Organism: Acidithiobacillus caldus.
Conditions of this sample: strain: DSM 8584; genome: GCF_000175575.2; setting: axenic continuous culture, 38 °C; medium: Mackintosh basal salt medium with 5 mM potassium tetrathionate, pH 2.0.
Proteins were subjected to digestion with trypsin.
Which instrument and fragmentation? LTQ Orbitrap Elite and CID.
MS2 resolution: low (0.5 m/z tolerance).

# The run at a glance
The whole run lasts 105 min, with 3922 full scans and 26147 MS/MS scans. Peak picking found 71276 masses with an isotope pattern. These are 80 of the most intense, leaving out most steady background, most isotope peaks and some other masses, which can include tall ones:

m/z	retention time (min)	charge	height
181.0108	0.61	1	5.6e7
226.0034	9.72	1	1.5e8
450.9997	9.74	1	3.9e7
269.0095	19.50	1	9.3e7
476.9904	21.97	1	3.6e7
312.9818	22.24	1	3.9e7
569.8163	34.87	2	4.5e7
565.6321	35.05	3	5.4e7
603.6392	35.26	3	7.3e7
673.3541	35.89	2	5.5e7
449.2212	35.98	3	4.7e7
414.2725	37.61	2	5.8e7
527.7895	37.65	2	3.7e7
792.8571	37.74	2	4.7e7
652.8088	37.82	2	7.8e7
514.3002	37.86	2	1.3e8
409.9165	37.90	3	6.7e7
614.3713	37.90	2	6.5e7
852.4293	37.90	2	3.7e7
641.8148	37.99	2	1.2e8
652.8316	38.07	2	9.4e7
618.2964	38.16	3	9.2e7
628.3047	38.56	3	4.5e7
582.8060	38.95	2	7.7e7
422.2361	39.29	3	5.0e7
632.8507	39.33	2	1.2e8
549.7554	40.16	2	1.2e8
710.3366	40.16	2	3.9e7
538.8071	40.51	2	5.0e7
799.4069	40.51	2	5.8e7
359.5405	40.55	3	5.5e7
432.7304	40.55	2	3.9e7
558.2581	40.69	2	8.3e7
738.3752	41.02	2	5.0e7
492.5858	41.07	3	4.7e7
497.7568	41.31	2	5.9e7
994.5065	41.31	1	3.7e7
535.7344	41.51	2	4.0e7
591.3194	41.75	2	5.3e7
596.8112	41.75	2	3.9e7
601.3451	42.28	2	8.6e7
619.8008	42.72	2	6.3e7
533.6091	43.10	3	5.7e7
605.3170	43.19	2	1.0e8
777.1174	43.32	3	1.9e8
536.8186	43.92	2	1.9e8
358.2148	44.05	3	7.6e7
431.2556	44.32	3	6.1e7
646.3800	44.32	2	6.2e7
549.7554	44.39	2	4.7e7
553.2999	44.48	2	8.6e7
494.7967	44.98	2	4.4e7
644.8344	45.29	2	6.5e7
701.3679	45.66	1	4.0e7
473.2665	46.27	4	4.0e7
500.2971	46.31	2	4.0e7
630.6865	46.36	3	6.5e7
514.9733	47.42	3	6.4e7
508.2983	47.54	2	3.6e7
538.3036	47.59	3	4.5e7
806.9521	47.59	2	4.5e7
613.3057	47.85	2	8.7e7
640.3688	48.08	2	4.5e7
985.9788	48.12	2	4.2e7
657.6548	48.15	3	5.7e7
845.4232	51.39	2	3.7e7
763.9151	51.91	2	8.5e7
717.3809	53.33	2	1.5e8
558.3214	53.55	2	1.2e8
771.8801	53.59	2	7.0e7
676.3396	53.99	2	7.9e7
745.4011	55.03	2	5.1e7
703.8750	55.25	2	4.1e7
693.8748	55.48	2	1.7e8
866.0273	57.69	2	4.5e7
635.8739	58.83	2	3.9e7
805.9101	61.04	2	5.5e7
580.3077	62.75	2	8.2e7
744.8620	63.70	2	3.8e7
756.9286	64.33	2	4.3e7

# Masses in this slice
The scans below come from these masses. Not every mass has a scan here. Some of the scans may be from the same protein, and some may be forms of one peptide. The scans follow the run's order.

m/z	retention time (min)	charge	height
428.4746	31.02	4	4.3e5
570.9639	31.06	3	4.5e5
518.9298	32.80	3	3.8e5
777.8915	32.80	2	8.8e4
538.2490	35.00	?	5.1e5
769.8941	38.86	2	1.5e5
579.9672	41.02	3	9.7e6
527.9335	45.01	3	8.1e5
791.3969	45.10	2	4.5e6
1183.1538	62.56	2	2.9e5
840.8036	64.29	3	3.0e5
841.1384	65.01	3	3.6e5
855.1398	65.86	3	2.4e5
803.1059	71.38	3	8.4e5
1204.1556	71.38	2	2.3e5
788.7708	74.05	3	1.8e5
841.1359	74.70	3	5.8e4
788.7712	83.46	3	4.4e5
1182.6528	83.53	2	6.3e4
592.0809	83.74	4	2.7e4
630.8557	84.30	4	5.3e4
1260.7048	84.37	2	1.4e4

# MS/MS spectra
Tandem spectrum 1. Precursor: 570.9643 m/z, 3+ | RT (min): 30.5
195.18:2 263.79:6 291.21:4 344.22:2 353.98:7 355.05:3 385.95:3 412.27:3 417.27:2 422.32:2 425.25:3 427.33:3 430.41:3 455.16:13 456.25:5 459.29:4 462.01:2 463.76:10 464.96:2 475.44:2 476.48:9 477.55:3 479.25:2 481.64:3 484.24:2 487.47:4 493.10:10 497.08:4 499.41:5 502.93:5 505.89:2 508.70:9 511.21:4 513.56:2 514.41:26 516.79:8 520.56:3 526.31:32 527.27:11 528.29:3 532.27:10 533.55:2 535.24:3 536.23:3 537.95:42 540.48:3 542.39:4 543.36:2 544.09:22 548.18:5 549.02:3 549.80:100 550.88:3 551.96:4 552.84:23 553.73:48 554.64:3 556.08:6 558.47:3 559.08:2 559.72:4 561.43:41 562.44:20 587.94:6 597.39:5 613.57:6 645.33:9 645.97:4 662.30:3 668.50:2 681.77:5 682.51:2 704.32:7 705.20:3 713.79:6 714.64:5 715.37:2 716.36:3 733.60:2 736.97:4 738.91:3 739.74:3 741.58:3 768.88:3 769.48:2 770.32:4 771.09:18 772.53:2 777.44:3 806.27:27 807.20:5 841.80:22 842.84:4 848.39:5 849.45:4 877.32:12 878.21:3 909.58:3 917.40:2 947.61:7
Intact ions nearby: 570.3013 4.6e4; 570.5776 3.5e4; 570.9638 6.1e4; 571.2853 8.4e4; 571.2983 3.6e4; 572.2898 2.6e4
Top candidate: VANHDQEM(+15.99)GVAIVRR
How sure: very strong, 99%
Next best: none close
From: Chaperonin GroEL (groEL, A0A1E7YW66)
Labelled peaks: {"y11^2": 645.33, "y12^3 +H": 476.48, "y13^2 +N": 771.09, "y13^3": 514.41, "y14^2 +A": 806.27, "y14^3": 537.95, "b4": 422.32, "y4-NH3": 526.31, "y4-NH3 iso1": 527.27}

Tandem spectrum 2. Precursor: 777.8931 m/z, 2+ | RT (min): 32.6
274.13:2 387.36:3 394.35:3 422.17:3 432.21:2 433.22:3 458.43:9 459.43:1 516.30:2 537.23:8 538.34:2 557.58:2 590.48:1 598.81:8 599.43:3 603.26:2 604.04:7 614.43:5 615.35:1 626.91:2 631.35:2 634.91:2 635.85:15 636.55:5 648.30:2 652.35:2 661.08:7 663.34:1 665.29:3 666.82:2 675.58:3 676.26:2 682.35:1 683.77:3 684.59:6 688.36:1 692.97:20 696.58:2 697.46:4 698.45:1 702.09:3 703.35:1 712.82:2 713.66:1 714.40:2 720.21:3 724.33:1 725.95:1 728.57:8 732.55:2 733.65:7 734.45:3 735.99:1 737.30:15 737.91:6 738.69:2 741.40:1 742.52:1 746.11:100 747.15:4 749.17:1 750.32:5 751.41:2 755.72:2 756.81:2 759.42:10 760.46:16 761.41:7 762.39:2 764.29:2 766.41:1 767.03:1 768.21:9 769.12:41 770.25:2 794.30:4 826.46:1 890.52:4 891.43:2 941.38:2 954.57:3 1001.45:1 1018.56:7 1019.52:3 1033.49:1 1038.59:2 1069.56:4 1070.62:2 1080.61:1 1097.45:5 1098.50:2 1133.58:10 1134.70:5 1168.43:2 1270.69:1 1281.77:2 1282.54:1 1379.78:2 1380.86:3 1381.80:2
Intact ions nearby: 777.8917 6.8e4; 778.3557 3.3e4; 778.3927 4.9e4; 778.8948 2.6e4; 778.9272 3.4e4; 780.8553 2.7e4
Against scan 1, the neutral mass is about 156.10 Da lighter. Shared peaks include scan 1's b4. Shifted by that mass, divided by the ion's charge: that scan's y13^2 to 692.97 (y12^2 here), y14^2 to 728.57 (y13^2 here).
Top candidate: VANHDQEM(+15.99)GVAIVR
How sure: very strong, 99%
Next best: none close
From: Chaperonin GroEL (groEL, A0A1E7YW66)
Labelled peaks: {"y3 +IVR": 387.36, "y4 +A": 458.43, "y6 +GV": 614.43, "y8 +EM(+15.99)": 890.52, "y9 +Q": 1018.56, "y10 +D": 1133.58, "y11^2 +H": 635.85, "y12^2 +N": 692.97, "y13^2 +A": 728.57, "b4": 422.17, "b5 +D": 537.23, "b6 +Q": 665.29, "b7 +E": 794.30, "b8 +M(+15.99)": 941.38, "b10 +GV": 1097.45, "a4": 394.35, "a10": 1069.56, "parent-H2O^2": 769.12, "y4 iso1": 459.43, "b5 iso1": 538.34, "y6 iso1": 615.35, "y8 iso1": 891.43, "y9 iso1": 1019.52, "b10 iso1": 1098.50, "y10 iso1": 1134.70}

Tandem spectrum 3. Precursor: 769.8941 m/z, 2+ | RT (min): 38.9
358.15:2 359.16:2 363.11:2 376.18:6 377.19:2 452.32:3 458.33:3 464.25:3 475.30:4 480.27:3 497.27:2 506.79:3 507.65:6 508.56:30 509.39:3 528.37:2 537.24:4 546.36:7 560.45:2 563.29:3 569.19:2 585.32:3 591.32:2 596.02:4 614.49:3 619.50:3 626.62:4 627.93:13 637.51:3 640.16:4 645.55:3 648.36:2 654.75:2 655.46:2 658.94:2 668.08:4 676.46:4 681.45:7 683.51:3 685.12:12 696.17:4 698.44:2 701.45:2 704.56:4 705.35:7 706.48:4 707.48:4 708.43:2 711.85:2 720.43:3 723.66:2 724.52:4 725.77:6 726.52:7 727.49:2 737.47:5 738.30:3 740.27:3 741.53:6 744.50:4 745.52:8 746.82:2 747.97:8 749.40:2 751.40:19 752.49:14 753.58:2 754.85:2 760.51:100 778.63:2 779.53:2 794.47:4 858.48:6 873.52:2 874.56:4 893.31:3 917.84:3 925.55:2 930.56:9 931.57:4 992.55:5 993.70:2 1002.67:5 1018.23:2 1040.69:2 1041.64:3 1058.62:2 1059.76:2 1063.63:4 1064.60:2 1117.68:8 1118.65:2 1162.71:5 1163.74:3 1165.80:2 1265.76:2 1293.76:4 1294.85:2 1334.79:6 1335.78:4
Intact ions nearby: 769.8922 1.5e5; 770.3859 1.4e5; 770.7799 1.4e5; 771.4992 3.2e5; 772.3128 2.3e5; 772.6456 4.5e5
Against scan 2, this peptide measures about 16.00 Da lighter. The peaks in common include that scan's b5, b7, y4 and y6. Shifted by that mass, divided by the ion's charge: that scan's b8 to 925.55, y8 to 874.56, y9 to 1002.67, y10 to 1117.68, y11^2 to 627.93.
Top candidate: VANHDQEMGVAIVR
How sure: very strong, 99%
Next best: none close
From: Chaperonin GroEL (groEL, A0A1E7YW66)
Labelled peaks: {"y4": 458.33, "y6 +GV": 614.49, "y7 +M": 745.52, "y8 +E": 874.56, "y9 +Q": 1002.67, "y10 +D": 1117.68, "y11^2 +H": 627.93, "y12^2 +N": 685.12, "b5": 537.24, "b7 +QE": 794.47, "b8 +M": 925.55, "b6-NH3": 648.36, "b10-H2O": 1063.63, "parent-H2O^2": 760.51, "y10 iso1": 1118.65}

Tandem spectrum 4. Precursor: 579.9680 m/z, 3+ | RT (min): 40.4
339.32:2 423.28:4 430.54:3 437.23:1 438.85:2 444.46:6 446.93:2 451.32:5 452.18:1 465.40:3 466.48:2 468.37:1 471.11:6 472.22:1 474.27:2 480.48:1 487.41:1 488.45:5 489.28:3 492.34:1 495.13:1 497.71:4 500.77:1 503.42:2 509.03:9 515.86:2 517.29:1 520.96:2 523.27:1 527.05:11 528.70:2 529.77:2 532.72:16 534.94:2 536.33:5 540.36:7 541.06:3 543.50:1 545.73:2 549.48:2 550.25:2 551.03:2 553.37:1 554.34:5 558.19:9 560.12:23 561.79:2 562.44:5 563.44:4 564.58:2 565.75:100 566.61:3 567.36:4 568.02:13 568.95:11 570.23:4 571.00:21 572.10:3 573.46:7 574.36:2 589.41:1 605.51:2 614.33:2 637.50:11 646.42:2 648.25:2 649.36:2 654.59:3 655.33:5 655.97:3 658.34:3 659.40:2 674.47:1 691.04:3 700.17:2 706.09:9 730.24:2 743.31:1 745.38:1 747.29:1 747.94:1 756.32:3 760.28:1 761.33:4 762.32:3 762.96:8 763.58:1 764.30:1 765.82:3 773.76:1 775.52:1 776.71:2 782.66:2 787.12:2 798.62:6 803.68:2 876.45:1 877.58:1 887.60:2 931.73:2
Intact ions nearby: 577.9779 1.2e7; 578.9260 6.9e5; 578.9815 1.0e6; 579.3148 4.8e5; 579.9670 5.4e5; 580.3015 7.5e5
Top candidate: (+43.01)-VANHDQEMGVAIVRR
How sure: strong, 85%
Next best: something else, very weak, 15%
From: Chaperonin GroEL (groEL, A0A1E7YW66)
Labelled peaks: {"y8^2": 451.32, "y11^2 +DQE": 637.50, "y12^2 +H": 706.09, "y13^2 +N": 762.96, "y13^3": 509.03, "y14^3 +A": 532.72, "y10-H2O^2": 571.00}

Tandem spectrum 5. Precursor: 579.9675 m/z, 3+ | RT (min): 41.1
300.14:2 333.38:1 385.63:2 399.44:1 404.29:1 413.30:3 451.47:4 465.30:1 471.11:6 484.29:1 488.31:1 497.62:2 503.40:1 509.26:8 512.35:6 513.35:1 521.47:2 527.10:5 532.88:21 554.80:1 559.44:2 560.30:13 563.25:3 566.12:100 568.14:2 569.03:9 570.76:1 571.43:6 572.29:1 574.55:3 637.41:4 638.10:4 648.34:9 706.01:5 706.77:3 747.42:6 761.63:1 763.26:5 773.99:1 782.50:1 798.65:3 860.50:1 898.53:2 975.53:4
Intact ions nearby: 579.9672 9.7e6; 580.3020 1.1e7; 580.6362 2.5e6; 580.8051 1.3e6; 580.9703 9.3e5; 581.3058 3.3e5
Top candidate: (+43.01)-VANHDQEMGVAIVRR
How sure: weak, 40%
Next best: something else, weak, 60%
From: Chaperonin GroEL (groEL, A0A1E7YW66), if the peptide is right
Labelled peaks: {"y8^2": 451.47, "y11^2 +DQE": 637.41, "y12^2 +H": 706.01, "y12^3": 471.11, "y14^2 +AN": 798.65, "y14^3": 532.88, "y3-NH3": 413.30}

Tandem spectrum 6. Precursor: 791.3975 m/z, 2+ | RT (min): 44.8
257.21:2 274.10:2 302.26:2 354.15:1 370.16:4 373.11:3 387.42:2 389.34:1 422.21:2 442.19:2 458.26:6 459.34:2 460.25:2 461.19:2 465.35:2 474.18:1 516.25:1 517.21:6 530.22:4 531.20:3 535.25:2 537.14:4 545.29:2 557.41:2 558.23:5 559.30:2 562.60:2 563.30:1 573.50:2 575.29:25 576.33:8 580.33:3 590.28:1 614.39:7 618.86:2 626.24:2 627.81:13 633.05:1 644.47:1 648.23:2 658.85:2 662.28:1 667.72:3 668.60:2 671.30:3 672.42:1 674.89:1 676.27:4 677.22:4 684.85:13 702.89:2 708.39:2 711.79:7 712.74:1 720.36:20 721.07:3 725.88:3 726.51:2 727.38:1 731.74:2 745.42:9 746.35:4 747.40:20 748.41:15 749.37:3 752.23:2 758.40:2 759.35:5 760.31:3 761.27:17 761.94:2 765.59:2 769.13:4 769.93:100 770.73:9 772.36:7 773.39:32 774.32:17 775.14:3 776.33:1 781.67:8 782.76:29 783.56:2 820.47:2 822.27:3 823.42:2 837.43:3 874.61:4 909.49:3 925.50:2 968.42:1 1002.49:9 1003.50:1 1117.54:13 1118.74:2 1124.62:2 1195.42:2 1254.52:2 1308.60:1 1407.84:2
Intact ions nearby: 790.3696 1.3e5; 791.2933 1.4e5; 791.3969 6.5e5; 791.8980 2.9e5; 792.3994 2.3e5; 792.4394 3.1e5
Compared with scan 3, the neutral mass is about 43.01 Da heavier. Shared peaks include that scan's y4, y6, y7, y9, y10, y11^2 and y12^2. Shifted by that mass: scan 3's b5 to 580.33, b7 to 837.43.
Top candidate: (+43.01)-VANHDQEMGVAIVR
How sure: strong, 85%
Next best: something else, very weak, 15%
From: Chaperonin GroEL (groEL, A0A1E7YW66)
Labelled peaks: {"y2 +VR": 274.10, "y4 +AI": 458.26, "y6 +GV": 614.39, "y7 +M": 745.42, "y9 +QE": 1002.49, "y10 +D": 1117.54, "y11 +H": 1254.52, "y11^2": 627.81, "y12^2 +N": 684.85, "y13^2 +A": 720.36, "b5": 580.33, "b7 +QE": 837.43, "y3-NH3": 370.16, "y4 iso1": 459.34, "y7 iso1": 746.35, "y9 iso1": 1003.50}

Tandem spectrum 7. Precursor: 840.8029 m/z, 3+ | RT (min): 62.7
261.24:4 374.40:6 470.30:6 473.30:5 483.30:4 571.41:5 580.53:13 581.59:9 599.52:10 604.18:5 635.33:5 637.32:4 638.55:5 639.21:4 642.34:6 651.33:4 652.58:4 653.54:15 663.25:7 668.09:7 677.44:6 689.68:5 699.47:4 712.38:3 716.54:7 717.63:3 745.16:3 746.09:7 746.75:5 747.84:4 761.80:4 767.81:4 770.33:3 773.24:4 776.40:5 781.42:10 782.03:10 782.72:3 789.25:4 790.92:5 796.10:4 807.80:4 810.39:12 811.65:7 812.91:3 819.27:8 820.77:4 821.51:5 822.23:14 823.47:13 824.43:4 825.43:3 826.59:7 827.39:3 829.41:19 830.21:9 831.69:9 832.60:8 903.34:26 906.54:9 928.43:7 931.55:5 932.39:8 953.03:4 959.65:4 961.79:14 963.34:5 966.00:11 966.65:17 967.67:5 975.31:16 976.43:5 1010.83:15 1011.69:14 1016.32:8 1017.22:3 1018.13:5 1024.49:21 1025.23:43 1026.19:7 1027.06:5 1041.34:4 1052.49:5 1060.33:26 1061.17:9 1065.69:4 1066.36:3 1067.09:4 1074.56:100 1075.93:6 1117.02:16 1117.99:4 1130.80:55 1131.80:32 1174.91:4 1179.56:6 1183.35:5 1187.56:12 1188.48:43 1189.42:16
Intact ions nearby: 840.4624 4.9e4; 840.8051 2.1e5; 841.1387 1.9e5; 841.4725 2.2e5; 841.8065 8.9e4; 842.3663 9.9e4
Top candidate: RAIEEPLRQIVANAGGEGSVVLNK
How sure: very strong, 99%
Next best: none close
From: Chaperonin GroEL (groEL, A0A1E7YW66)
Labelled peaks: {"y2 +NK": 261.24, "y4 +VL": 473.30, "y10": 959.65, "y19^2": 961.79, "b4": 470.30, "b11^2": 653.54, "b15^2": 810.39, "b17^2 +GE": 903.34, "b19^2 +GS": 975.31, "b20^2 +V": 1024.49, "b21^2 +V": 1074.56, "b22^2 +L": 1130.80, "b23^2 +N": 1187.56, "b16-H2O^2": 829.41, "b19-H2O^2": 966.00, "y13-H2O^2 or b5": 599.52, "b14^2 or a7": 781.42}

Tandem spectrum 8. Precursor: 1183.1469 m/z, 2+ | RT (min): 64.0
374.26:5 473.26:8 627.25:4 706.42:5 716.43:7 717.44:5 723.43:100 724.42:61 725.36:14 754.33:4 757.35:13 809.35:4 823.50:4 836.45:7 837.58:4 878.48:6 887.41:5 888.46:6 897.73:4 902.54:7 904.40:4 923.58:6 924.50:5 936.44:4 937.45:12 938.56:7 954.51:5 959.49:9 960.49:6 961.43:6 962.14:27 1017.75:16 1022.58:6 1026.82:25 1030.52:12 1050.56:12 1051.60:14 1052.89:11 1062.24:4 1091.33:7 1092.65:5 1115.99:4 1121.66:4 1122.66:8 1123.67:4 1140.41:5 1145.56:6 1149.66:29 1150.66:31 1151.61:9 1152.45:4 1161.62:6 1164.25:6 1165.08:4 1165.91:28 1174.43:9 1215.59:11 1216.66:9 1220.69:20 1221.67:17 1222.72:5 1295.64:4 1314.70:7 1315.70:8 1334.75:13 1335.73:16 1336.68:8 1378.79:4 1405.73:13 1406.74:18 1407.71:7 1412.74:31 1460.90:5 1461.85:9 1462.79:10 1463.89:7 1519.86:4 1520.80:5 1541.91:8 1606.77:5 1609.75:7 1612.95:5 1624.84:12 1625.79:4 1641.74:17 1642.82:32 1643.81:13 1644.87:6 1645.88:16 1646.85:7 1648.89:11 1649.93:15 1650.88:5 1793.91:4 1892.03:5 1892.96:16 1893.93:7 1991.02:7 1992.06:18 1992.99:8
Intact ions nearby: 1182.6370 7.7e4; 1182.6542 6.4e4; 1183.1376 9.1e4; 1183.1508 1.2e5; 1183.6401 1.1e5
Compared with scan 7, the neutral mass is about 155.11 Da lighter. The peaks in common include that scan's y4, y10 and y19^2.
Top candidate: AIEEPLRQIVAN(+0.98)AGGEGSVVLNK
How sure: strong, 90%
Next best: AIEEPLRQ(+0.98)IVANAGGEGSVVLNK, very weak, 5%
The site of the modification is ambiguous.
From: Chaperonin GroEL (groEL, A0A1E7YW66)
Labelled peaks, assuming the first: {"y3 +LNK": 374.26, "y4 +V": 473.26, "y7 +GSV": 716.43, "y9 +GE": 902.54, "y10 +G": 959.49, "y11 +A": 1030.52, "y12 +N(+0.98)": 1145.56, "y13 +A": 1216.66, "y14 +V": 1315.70, "y19^2": 962.14, "y20^2 +E": 1026.82, "b7": 809.35, "b8 +Q": 937.45, "b9 +I": 1050.56, "b10 +V": 1149.66, "b11 +A": 1220.69, "b12 +N(+0.98)": 1335.73, "b13 +A": 1406.74, "b15 +GG": 1520.80, "b16 +E": 1649.93, "b18 +GS": 1793.91, "b19 +V": 1892.96, "b20 +V": 1992.06, "y20-H2O^2": 1017.75, "b14-H2O^2": 723.43, "a9": 1022.58, "a10": 1121.66, "a13": 1378.79, "parent-H2O^2": 1174.43, "b8 iso1": 938.56, "y10 iso1": 960.49, "b11 iso1": 1221.67, "b12 iso1": 1336.68, "b13 iso1": 1407.71, "b16 iso1": 1650.88, "b19 iso1": 1893.93, "b20 iso1": 1992.99}

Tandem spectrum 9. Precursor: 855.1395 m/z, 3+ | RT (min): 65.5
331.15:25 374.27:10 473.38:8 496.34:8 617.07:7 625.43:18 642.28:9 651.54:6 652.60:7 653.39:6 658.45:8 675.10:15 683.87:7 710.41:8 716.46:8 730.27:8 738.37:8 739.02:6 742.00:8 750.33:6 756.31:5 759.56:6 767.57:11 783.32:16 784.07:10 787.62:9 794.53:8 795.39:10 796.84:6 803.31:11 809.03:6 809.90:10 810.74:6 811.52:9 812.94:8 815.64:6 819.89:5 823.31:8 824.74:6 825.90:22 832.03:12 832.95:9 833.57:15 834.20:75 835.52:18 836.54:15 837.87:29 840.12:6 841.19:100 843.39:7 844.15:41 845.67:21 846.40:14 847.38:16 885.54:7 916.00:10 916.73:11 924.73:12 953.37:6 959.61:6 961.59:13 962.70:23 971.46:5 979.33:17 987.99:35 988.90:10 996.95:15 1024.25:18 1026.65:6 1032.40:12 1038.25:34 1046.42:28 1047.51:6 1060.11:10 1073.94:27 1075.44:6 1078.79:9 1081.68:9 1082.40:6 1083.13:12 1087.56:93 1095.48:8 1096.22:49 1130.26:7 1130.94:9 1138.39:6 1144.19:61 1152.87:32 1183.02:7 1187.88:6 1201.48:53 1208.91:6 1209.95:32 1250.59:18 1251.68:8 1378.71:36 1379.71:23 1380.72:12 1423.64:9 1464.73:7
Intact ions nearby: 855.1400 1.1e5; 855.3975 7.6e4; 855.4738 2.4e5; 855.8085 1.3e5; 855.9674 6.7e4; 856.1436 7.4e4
Compared with scan 7, the neutral mass is about 43.01 Da heavier. Recurring here: scan 7's y4, y10 and y19^2. Moved by the same mass, divided by the ion's charge: that scan's b11^2 to 675.10, b17^2 to 924.73, b19^2 to 996.95, b20^2 to 1046.42.
Top candidate: (+43.01)-RAIEEPLRQIVANAGGEGSVVLNK
How sure: moderate, 75%
Next best: something else, very weak, 25%
From: Chaperonin GroEL (groEL, A0A1E7YW66), if the peptide is right
Labelled peaks: {"y3 +LNK": 374.27, "y4 +V": 473.38, "y7 +GSV": 716.46, "y8 +E": 845.67, "y10 +GG": 959.61, "y19^2": 961.59, "b5": 642.28, "b11^2": 675.10, "b12^2 +A": 710.41, "b13^2 +N": 767.57, "b14^2 +A": 803.31, "b17^2 +GGE": 924.73, "b19^2 +GS": 996.95, "b20^2 +V": 1046.42, "b21^2 +V": 1095.48, "y9-NH3": 885.54, "b7-NH3": 835.52, "b10^2 or b5-NH3": 625.43, "b19-H2O^2 or b19-NH3^2": 987.99}

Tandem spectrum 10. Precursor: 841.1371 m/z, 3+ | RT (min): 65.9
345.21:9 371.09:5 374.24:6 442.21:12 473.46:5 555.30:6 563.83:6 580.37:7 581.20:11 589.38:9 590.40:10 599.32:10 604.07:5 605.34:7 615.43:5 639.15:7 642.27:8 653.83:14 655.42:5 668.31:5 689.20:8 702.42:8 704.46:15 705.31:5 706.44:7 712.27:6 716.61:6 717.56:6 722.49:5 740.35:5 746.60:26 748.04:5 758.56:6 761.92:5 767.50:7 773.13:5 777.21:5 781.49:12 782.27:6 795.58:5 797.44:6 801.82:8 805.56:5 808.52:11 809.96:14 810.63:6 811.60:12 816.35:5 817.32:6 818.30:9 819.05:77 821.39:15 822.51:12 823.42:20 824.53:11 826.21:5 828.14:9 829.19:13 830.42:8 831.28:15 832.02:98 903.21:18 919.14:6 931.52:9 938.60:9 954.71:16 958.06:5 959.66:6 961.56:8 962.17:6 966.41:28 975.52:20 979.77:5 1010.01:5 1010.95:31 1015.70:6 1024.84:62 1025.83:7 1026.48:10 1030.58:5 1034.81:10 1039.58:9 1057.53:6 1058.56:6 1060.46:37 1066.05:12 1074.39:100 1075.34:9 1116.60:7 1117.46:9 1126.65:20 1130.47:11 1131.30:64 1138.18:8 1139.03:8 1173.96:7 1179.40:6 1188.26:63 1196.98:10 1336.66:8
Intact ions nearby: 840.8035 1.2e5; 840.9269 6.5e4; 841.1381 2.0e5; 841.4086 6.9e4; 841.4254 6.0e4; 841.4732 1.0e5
Relative to scan 7, this peptide measures about 1.00 Da heavier. Recurring here: that scan's b11^2, b15^2, b19^2, b20^2, b21^2, y4, y10 and y19^2.
Top candidate: RAIEEPLRQ(+0.98)IVANAGGEGSVVLNK
How sure: moderate, 65%
Next best: RAIEEPLRQIVAN(+0.98)AGGEGSVVLNK, very weak, 15%; something else, very weak, 20%
The site of the modification is ambiguous.
From: Chaperonin GroEL (groEL, A0A1E7YW66)
Labelled peaks, assuming the first: {"y3 +LNK": 374.24, "y4 +V": 473.46, "y10": 959.66, "y11 +A": 1030.58, "y19^2": 962.17, "y20^2 +E": 1026.48, "b5": 599.32, "b11^2": 653.83, "b13^2 +AN": 746.60, "b15^2 +AG": 810.63, "b19^2": 975.52, "b20^2 +V": 1024.84, "b21^2 +V": 1074.39, "b22^2 +L": 1131.30, "b23^2 +N": 1188.26, "y5-NH3": 555.30}

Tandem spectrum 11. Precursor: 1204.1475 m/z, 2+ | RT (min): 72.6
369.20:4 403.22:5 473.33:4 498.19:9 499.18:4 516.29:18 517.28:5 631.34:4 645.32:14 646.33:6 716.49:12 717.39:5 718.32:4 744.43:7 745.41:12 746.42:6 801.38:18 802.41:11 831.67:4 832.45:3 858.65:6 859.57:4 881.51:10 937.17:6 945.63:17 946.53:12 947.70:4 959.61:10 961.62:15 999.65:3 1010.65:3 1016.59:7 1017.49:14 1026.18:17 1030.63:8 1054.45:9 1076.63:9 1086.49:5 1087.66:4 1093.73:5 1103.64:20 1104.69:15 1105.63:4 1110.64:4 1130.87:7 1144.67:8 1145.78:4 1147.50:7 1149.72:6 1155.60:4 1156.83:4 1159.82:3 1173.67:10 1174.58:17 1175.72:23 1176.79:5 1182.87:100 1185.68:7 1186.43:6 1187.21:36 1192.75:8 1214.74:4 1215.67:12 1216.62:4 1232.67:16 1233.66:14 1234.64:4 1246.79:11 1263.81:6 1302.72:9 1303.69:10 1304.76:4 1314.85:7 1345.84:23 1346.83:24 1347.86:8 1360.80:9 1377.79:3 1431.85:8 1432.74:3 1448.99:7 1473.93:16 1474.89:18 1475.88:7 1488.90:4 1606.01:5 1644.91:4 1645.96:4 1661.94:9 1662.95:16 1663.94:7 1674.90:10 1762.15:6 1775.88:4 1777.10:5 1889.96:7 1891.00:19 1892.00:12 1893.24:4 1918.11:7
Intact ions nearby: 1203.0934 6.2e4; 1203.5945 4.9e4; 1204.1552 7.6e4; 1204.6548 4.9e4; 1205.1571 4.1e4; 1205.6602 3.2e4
Compared with scan 8, the neutral mass is about 42.00 Da heavier. Recurring here: scan 8's y4, y7, y10 and y11. Moved by the same mass: scan 8's b12 to 1377.79.
Top candidate: (+43.01)-AIEEPLRQIVANAGGEGSVVLNK
How sure: strong, 85%
Next best: something else, very weak, 15%
From: Chaperonin GroEL (groEL, A0A1E7YW66)
Labelled peaks: {"y4": 473.33, "y7 +GSV": 716.49, "y10 +GGE": 959.61, "y11 +A": 1030.63, "y12 +N": 1144.67, "y13 +A": 1215.67, "y14 +V": 1314.85, "y19^2": 961.62, "y20^2 +E": 1026.18, "b9": 1093.73, "b10 +V": 1192.75, "b11 +A": 1263.81, "b12 +N": 1377.79, "b9-NH3": 1076.63, "b10-H2O": 1174.58, "b10-NH3": 1175.72, "b11-NH3": 1246.79, "b12-NH3": 1360.80, "b13-NH3": 1431.85, "b14-NH3": 1488.90, "b16-NH3": 1674.90, "b19-NH3": 1918.11, "y7 iso1": 717.39, "y12 iso1": 1145.78, "b10-NH3 iso1": 1176.79, "y13 iso1": 1216.62, "b13-NH3 iso1": 1432.74}

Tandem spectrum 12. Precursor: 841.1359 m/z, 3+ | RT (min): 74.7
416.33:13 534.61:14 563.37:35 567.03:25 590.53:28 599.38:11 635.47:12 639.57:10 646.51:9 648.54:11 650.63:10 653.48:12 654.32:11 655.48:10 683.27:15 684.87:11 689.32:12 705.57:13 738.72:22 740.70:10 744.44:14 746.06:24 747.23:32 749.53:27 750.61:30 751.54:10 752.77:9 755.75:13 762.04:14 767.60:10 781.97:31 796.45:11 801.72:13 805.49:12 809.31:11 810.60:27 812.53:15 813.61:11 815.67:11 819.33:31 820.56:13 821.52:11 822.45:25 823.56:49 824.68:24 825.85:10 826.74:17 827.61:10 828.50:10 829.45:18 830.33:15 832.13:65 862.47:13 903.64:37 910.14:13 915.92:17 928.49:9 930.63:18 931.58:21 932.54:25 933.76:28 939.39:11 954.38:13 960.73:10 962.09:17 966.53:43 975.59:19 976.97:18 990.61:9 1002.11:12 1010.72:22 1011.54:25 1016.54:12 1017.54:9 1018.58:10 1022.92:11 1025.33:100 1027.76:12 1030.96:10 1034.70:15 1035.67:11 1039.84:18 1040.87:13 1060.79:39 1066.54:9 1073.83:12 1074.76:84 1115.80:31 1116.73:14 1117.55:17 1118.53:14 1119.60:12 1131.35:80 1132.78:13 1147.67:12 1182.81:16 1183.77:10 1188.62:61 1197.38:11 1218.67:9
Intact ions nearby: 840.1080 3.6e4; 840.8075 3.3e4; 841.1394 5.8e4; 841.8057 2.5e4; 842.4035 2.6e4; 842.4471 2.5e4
Compared with scan 7, this peptide measures about 1.00 Da heavier. Shared peaks include scan 7's b15^2, b17^2, b19^2, b21^2 and y19^2.
Top candidate: RAIEEPLRQIVAN(+0.98)AGGEGSVVLNK
How sure: weak, 50%
Next best: RAIEEPLRQ(+0.98)IVANAGGEGSVVLNK, very weak, 35%; something else, very weak, 15%
The site of the modification is ambiguous.
From: Chaperonin GroEL (groEL, A0A1E7YW66)
Labelled peaks, assuming the first: {"y19^2": 962.09, "y22^2 +IEE": 1147.67, "b5": 599.38, "b7 +PL": 809.31, "b14^2": 781.97, "b15^2 +G": 810.60, "b17^2 +GE": 903.64, "b19^2 +GS": 975.59, "b20^2 +V": 1025.33, "b21^2 +V": 1074.76, "b22^2 +L": 1131.35, "b19-H2O^2": 966.53, "b23^2 or b10-H2O": 1188.62}

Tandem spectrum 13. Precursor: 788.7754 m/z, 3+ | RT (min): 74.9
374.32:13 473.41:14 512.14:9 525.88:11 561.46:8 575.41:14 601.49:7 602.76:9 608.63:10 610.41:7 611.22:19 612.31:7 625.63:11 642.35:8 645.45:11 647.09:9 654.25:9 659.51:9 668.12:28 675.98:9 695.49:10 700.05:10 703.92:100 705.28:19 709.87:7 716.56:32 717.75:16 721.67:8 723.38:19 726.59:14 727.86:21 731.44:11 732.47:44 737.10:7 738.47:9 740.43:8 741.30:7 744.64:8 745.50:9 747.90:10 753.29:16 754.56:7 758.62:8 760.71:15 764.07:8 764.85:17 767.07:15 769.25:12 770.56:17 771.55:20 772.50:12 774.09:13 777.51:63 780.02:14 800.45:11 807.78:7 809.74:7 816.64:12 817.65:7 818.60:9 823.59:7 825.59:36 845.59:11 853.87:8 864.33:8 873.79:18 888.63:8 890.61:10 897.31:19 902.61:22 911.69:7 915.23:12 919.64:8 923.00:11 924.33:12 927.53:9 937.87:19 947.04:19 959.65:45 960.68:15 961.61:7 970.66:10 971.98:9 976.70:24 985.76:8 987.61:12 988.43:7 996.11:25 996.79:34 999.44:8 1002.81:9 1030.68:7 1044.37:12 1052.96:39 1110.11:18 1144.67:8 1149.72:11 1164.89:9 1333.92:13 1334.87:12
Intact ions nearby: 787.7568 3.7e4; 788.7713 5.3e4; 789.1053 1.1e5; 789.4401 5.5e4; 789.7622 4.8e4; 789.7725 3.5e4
Against scan 8, this peptide measures about 0.97 Da lighter. Shared peaks include scan 8's b7, b10, y3, y4, y7, y9, y10 and y11.
Top candidate: AIEEPLRQIVANAGGEGSVVLNK
How sure: strong, 90%
Next best: none close
From: Chaperonin GroEL (groEL, A0A1E7YW66)
Labelled peaks: {"y3 +LNK": 374.32, "y4 +V": 473.41, "y6 +SV": 659.51, "y7 +G": 716.56, "y8 +E": 845.59, "y9 +G": 902.61, "y10 +G": 959.65, "y11 +A": 1030.68, "y12 +N": 1144.67, "y13^2 +A": 608.63, "b7": 809.74, "b9^2 +QI": 525.88, "b10 +V": 1149.72, "b10^2": 575.41, "b11^2 +A": 611.22, "b12^2 +N": 668.12, "b15^2 +AGG": 760.71, "b17^2 +EG": 853.87, "b18^2 +S": 897.31, "b20^2 +VV": 996.11, "b21^2 +L": 1052.96, "b8-H2O": 919.64, "y7 iso1": 717.75, "y10 iso1": 960.68}

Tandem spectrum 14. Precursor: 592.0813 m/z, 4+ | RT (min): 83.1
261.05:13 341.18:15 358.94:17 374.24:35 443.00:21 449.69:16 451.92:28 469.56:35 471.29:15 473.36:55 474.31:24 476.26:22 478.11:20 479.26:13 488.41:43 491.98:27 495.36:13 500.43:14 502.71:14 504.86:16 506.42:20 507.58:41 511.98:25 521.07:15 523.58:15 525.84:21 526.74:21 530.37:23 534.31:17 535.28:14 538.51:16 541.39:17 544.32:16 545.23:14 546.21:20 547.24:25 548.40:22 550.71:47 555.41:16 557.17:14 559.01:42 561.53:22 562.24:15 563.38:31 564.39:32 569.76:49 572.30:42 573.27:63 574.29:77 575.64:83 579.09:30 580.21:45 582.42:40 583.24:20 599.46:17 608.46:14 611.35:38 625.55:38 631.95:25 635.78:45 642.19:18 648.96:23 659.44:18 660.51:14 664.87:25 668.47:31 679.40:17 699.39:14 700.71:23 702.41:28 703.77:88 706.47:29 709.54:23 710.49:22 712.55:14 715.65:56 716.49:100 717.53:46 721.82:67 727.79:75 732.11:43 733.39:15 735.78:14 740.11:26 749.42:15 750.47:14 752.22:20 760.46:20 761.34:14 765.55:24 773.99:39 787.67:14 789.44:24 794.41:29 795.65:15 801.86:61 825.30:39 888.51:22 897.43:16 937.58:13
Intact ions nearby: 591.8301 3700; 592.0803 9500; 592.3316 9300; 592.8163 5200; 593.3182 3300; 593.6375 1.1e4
Top candidate: AIEEPLRQIVANAGGEGSVVLNK isolated at M+1
How sure: strong, 90%
Next best: AIEEPLRQIVAN(+0.98)AGGEGSVVLNK, very weak, 5%
Either deamidation, or the instrument picked a heavier isotope.
From: Chaperonin GroEL (groEL, A0A1E7YW66)
Labelled peaks, assuming the first: {"y2 +NK": 261.05, "y3 +L": 374.24, "y4 +V": 473.36, "y5 +V": 572.30, "y6 +S": 659.44, "y7 +G": 716.49, "y12^2": 573.27, "y13^2 +A": 608.46, "b8": 937.58, "b8^2": 469.56, "b10^2 +IV": 575.64, "b11^2 +A": 611.35, "b13^2 +NA": 703.77, "b14^2 +G": 732.11, "b15^2 +G": 760.46, "b16^2 +E": 825.30, "y7 iso1": 717.53}

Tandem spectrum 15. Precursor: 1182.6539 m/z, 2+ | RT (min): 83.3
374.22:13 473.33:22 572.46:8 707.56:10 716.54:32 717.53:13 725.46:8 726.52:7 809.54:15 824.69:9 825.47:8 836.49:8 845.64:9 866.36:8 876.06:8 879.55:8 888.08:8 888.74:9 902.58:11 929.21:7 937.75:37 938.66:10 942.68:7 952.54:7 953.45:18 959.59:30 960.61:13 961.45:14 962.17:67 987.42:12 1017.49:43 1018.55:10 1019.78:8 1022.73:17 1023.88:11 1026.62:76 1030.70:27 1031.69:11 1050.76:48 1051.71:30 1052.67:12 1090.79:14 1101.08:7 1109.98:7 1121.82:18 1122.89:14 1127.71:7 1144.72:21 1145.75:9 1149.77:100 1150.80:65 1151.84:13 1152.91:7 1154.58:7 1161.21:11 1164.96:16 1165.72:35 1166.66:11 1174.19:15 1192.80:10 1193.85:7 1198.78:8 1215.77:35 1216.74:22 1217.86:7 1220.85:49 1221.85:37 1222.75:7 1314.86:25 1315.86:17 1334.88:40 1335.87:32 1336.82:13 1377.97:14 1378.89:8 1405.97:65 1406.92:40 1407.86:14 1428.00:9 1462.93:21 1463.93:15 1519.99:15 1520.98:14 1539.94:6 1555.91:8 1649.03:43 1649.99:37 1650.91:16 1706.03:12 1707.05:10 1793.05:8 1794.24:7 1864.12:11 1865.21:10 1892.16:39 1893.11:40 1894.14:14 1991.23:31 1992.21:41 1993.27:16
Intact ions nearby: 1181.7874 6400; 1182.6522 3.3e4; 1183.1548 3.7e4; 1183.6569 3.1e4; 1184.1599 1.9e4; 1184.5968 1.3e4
Same neutral mass as scan 13, in a different charge state, but 8 min later. Shared peaks include scan 13's b10, y4, y7, y8, y9, y10, y11 and y12.
Top candidate: AIEEPLRQIVANAGGEGSVVLNK
How sure: very strong, 99%
Next best: none close
From: Chaperonin GroEL (groEL, A0A1E7YW66)
Labelled peaks: {"y4": 473.33, "y5 +V": 572.46, "y7 +GS": 716.54, "y8 +E": 845.64, "y9 +G": 902.58, "y10 +G": 959.59, "y11 +A": 1030.70, "y12 +N": 1144.72, "y13 +A": 1215.77, "y14 +V": 1314.86, "y15 +I": 1428.00, "y16 +Q": 1555.91, "y21^2": 1090.79, "b7": 809.54, "b8 +Q": 937.75, "b9 +I": 1050.76, "b10 +V": 1149.77, "b11 +A": 1220.85, "b12 +N": 1334.88, "b13 +A": 1405.97, "b14 +G": 1462.93, "b15 +G": 1519.99, "b16 +E": 1649.03, "b17 +G": 1706.03, "b18 +S": 1793.05, "b19 +V": 1892.16, "b20 +V": 1991.23, "b22^2 +LN": 1109.98, "y10-NH3": 942.68, "y12-NH3": 1127.71, "y13-NH3": 1198.78, "b18-H2O^2": 888.08, "a9": 1022.73, "a10": 1121.82, "a11": 1192.80, "a13": 1377.97, "a19": 1864.12, "y7 iso1": 717.53, "b8 iso1": 938.66, "y10 iso1": 960.61, "y11 iso1": 1031.69, "b9 iso1": 1051.71, "y12 iso1": 1145.75, "b10 iso1": 1150.80, "y13 iso1": 1216.74, "b11 iso1": 1221.85, "y14 iso1": 1315.86, "b12 iso1": 1335.87, "b13 iso1": 1406.92, "b14 iso1": 1463.93, "b15 iso1": 1520.98, "b16 iso1": 1649.99, "b17 iso1": 1707.05, "b18 iso1": 1794.24, "b19 iso1": 1893.11, "b20 iso1": 1992.21}

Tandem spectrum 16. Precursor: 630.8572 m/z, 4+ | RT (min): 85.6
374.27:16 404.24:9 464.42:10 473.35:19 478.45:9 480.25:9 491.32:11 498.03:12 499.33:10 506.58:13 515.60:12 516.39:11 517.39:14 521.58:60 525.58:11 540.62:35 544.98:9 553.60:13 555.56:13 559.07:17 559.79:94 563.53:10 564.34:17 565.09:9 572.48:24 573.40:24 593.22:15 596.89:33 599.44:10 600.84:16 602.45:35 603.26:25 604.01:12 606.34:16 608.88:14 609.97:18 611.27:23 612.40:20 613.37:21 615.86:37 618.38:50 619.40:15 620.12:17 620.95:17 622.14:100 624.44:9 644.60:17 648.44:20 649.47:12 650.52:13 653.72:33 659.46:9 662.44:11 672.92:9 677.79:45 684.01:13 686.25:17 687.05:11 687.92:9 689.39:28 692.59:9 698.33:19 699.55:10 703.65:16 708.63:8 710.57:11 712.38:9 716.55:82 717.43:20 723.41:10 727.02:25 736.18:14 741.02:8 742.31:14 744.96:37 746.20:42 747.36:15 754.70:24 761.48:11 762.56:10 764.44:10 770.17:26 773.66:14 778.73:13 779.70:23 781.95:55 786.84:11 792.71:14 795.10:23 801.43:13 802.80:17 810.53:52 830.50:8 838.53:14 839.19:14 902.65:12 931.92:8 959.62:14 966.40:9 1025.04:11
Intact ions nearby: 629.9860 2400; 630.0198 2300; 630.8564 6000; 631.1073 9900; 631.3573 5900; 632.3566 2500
Same neutral mass as scan 7, in a different charge state, but 23 min later. Recurring here: that scan's b11^2, y4 and y10.
Top candidate: RAIEEPLRQIVANAGGEGSVVLNK
How sure: very strong, 99%
Next best: none close
From: Chaperonin GroEL (groEL, A0A1E7YW66)
Labelled peaks: {"y3 +LNK": 374.27, "y4 +V": 473.35, "y5 +V": 572.48, "y6 +S": 659.46, "y7 +G": 716.55, "y10 +GGE": 959.62, "b11^2": 653.72, "b13^2 +AN": 746.20, "b14^3 +A": 521.58, "b15^3 +G": 540.62, "b16^2 +G": 838.53, "b17^3 +E": 602.45, "b5 or y13-H2O^2": 599.44, "y7 iso1": 717.43}

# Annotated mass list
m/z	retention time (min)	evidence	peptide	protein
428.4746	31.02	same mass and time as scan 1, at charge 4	VANHDQEM(+15.99)GVAIVRR	groEL
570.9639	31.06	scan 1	VANHDQEM(+15.99)GVAIVRR	groEL
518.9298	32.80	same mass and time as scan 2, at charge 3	VANHDQEM(+15.99)GVAIVR	groEL
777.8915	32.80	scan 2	VANHDQEM(+15.99)GVAIVR	groEL
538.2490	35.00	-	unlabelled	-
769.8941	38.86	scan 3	VANHDQEMGVAIVR	groEL
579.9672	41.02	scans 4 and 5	(+43.01)-VANHDQEMGVAIVRR	groEL
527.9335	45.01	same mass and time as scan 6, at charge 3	(+43.01)-VANHDQEMGVAIVR	groEL
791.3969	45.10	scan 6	(+43.01)-VANHDQEMGVAIVR	groEL
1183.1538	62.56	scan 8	AIEEPLRQIVAN(+0.98)AGGEGSVVLNK (site uncertain)	groEL
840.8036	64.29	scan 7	RAIEEPLRQIVANAGGEGSVVLNK	groEL
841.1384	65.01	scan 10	RAIEEPLRQ(+0.98)IVANAGGEGSVVLNK (site uncertain)	groEL
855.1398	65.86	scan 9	(+43.01)-RAIEEPLRQIVANAGGEGSVVLNK (uncertain)	groEL, if the peptide is right
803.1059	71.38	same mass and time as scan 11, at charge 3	(+43.01)-AIEEPLRQIVANAGGEGSVVLNK	groEL
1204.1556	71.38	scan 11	(+43.01)-AIEEPLRQIVANAGGEGSVVLNK	groEL
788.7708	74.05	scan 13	AIEEPLRQIVANAGGEGSVVLNK	groEL
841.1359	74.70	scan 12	RAIEEPLRQIVAN(+0.98)AGGEGSVVLNK (site uncertain)	groEL
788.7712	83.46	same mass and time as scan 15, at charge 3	AIEEPLRQIVANAGGEGSVVLNK	groEL
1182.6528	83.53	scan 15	AIEEPLRQIVANAGGEGSVVLNK	groEL
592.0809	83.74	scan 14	AIEEPLRQIVANAGGEGSVVLNK isolated at M+1	groEL
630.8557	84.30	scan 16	RAIEEPLRQIVANAGGEGSVVLNK	groEL
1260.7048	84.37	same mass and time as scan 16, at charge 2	RAIEEPLRQIVANAGGEGSVVLNK	groEL

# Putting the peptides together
- Scans 1, 2, 3, 4, 6, 7, 8, 10, 11, 12, 13, 14, 15 and 16: 4 peptides of Chaperonin GroEL (groEL, A0A1E7YW66). These scans cover residues 431-468 of its 549 residues. Scans 5 and 9 may belong here too.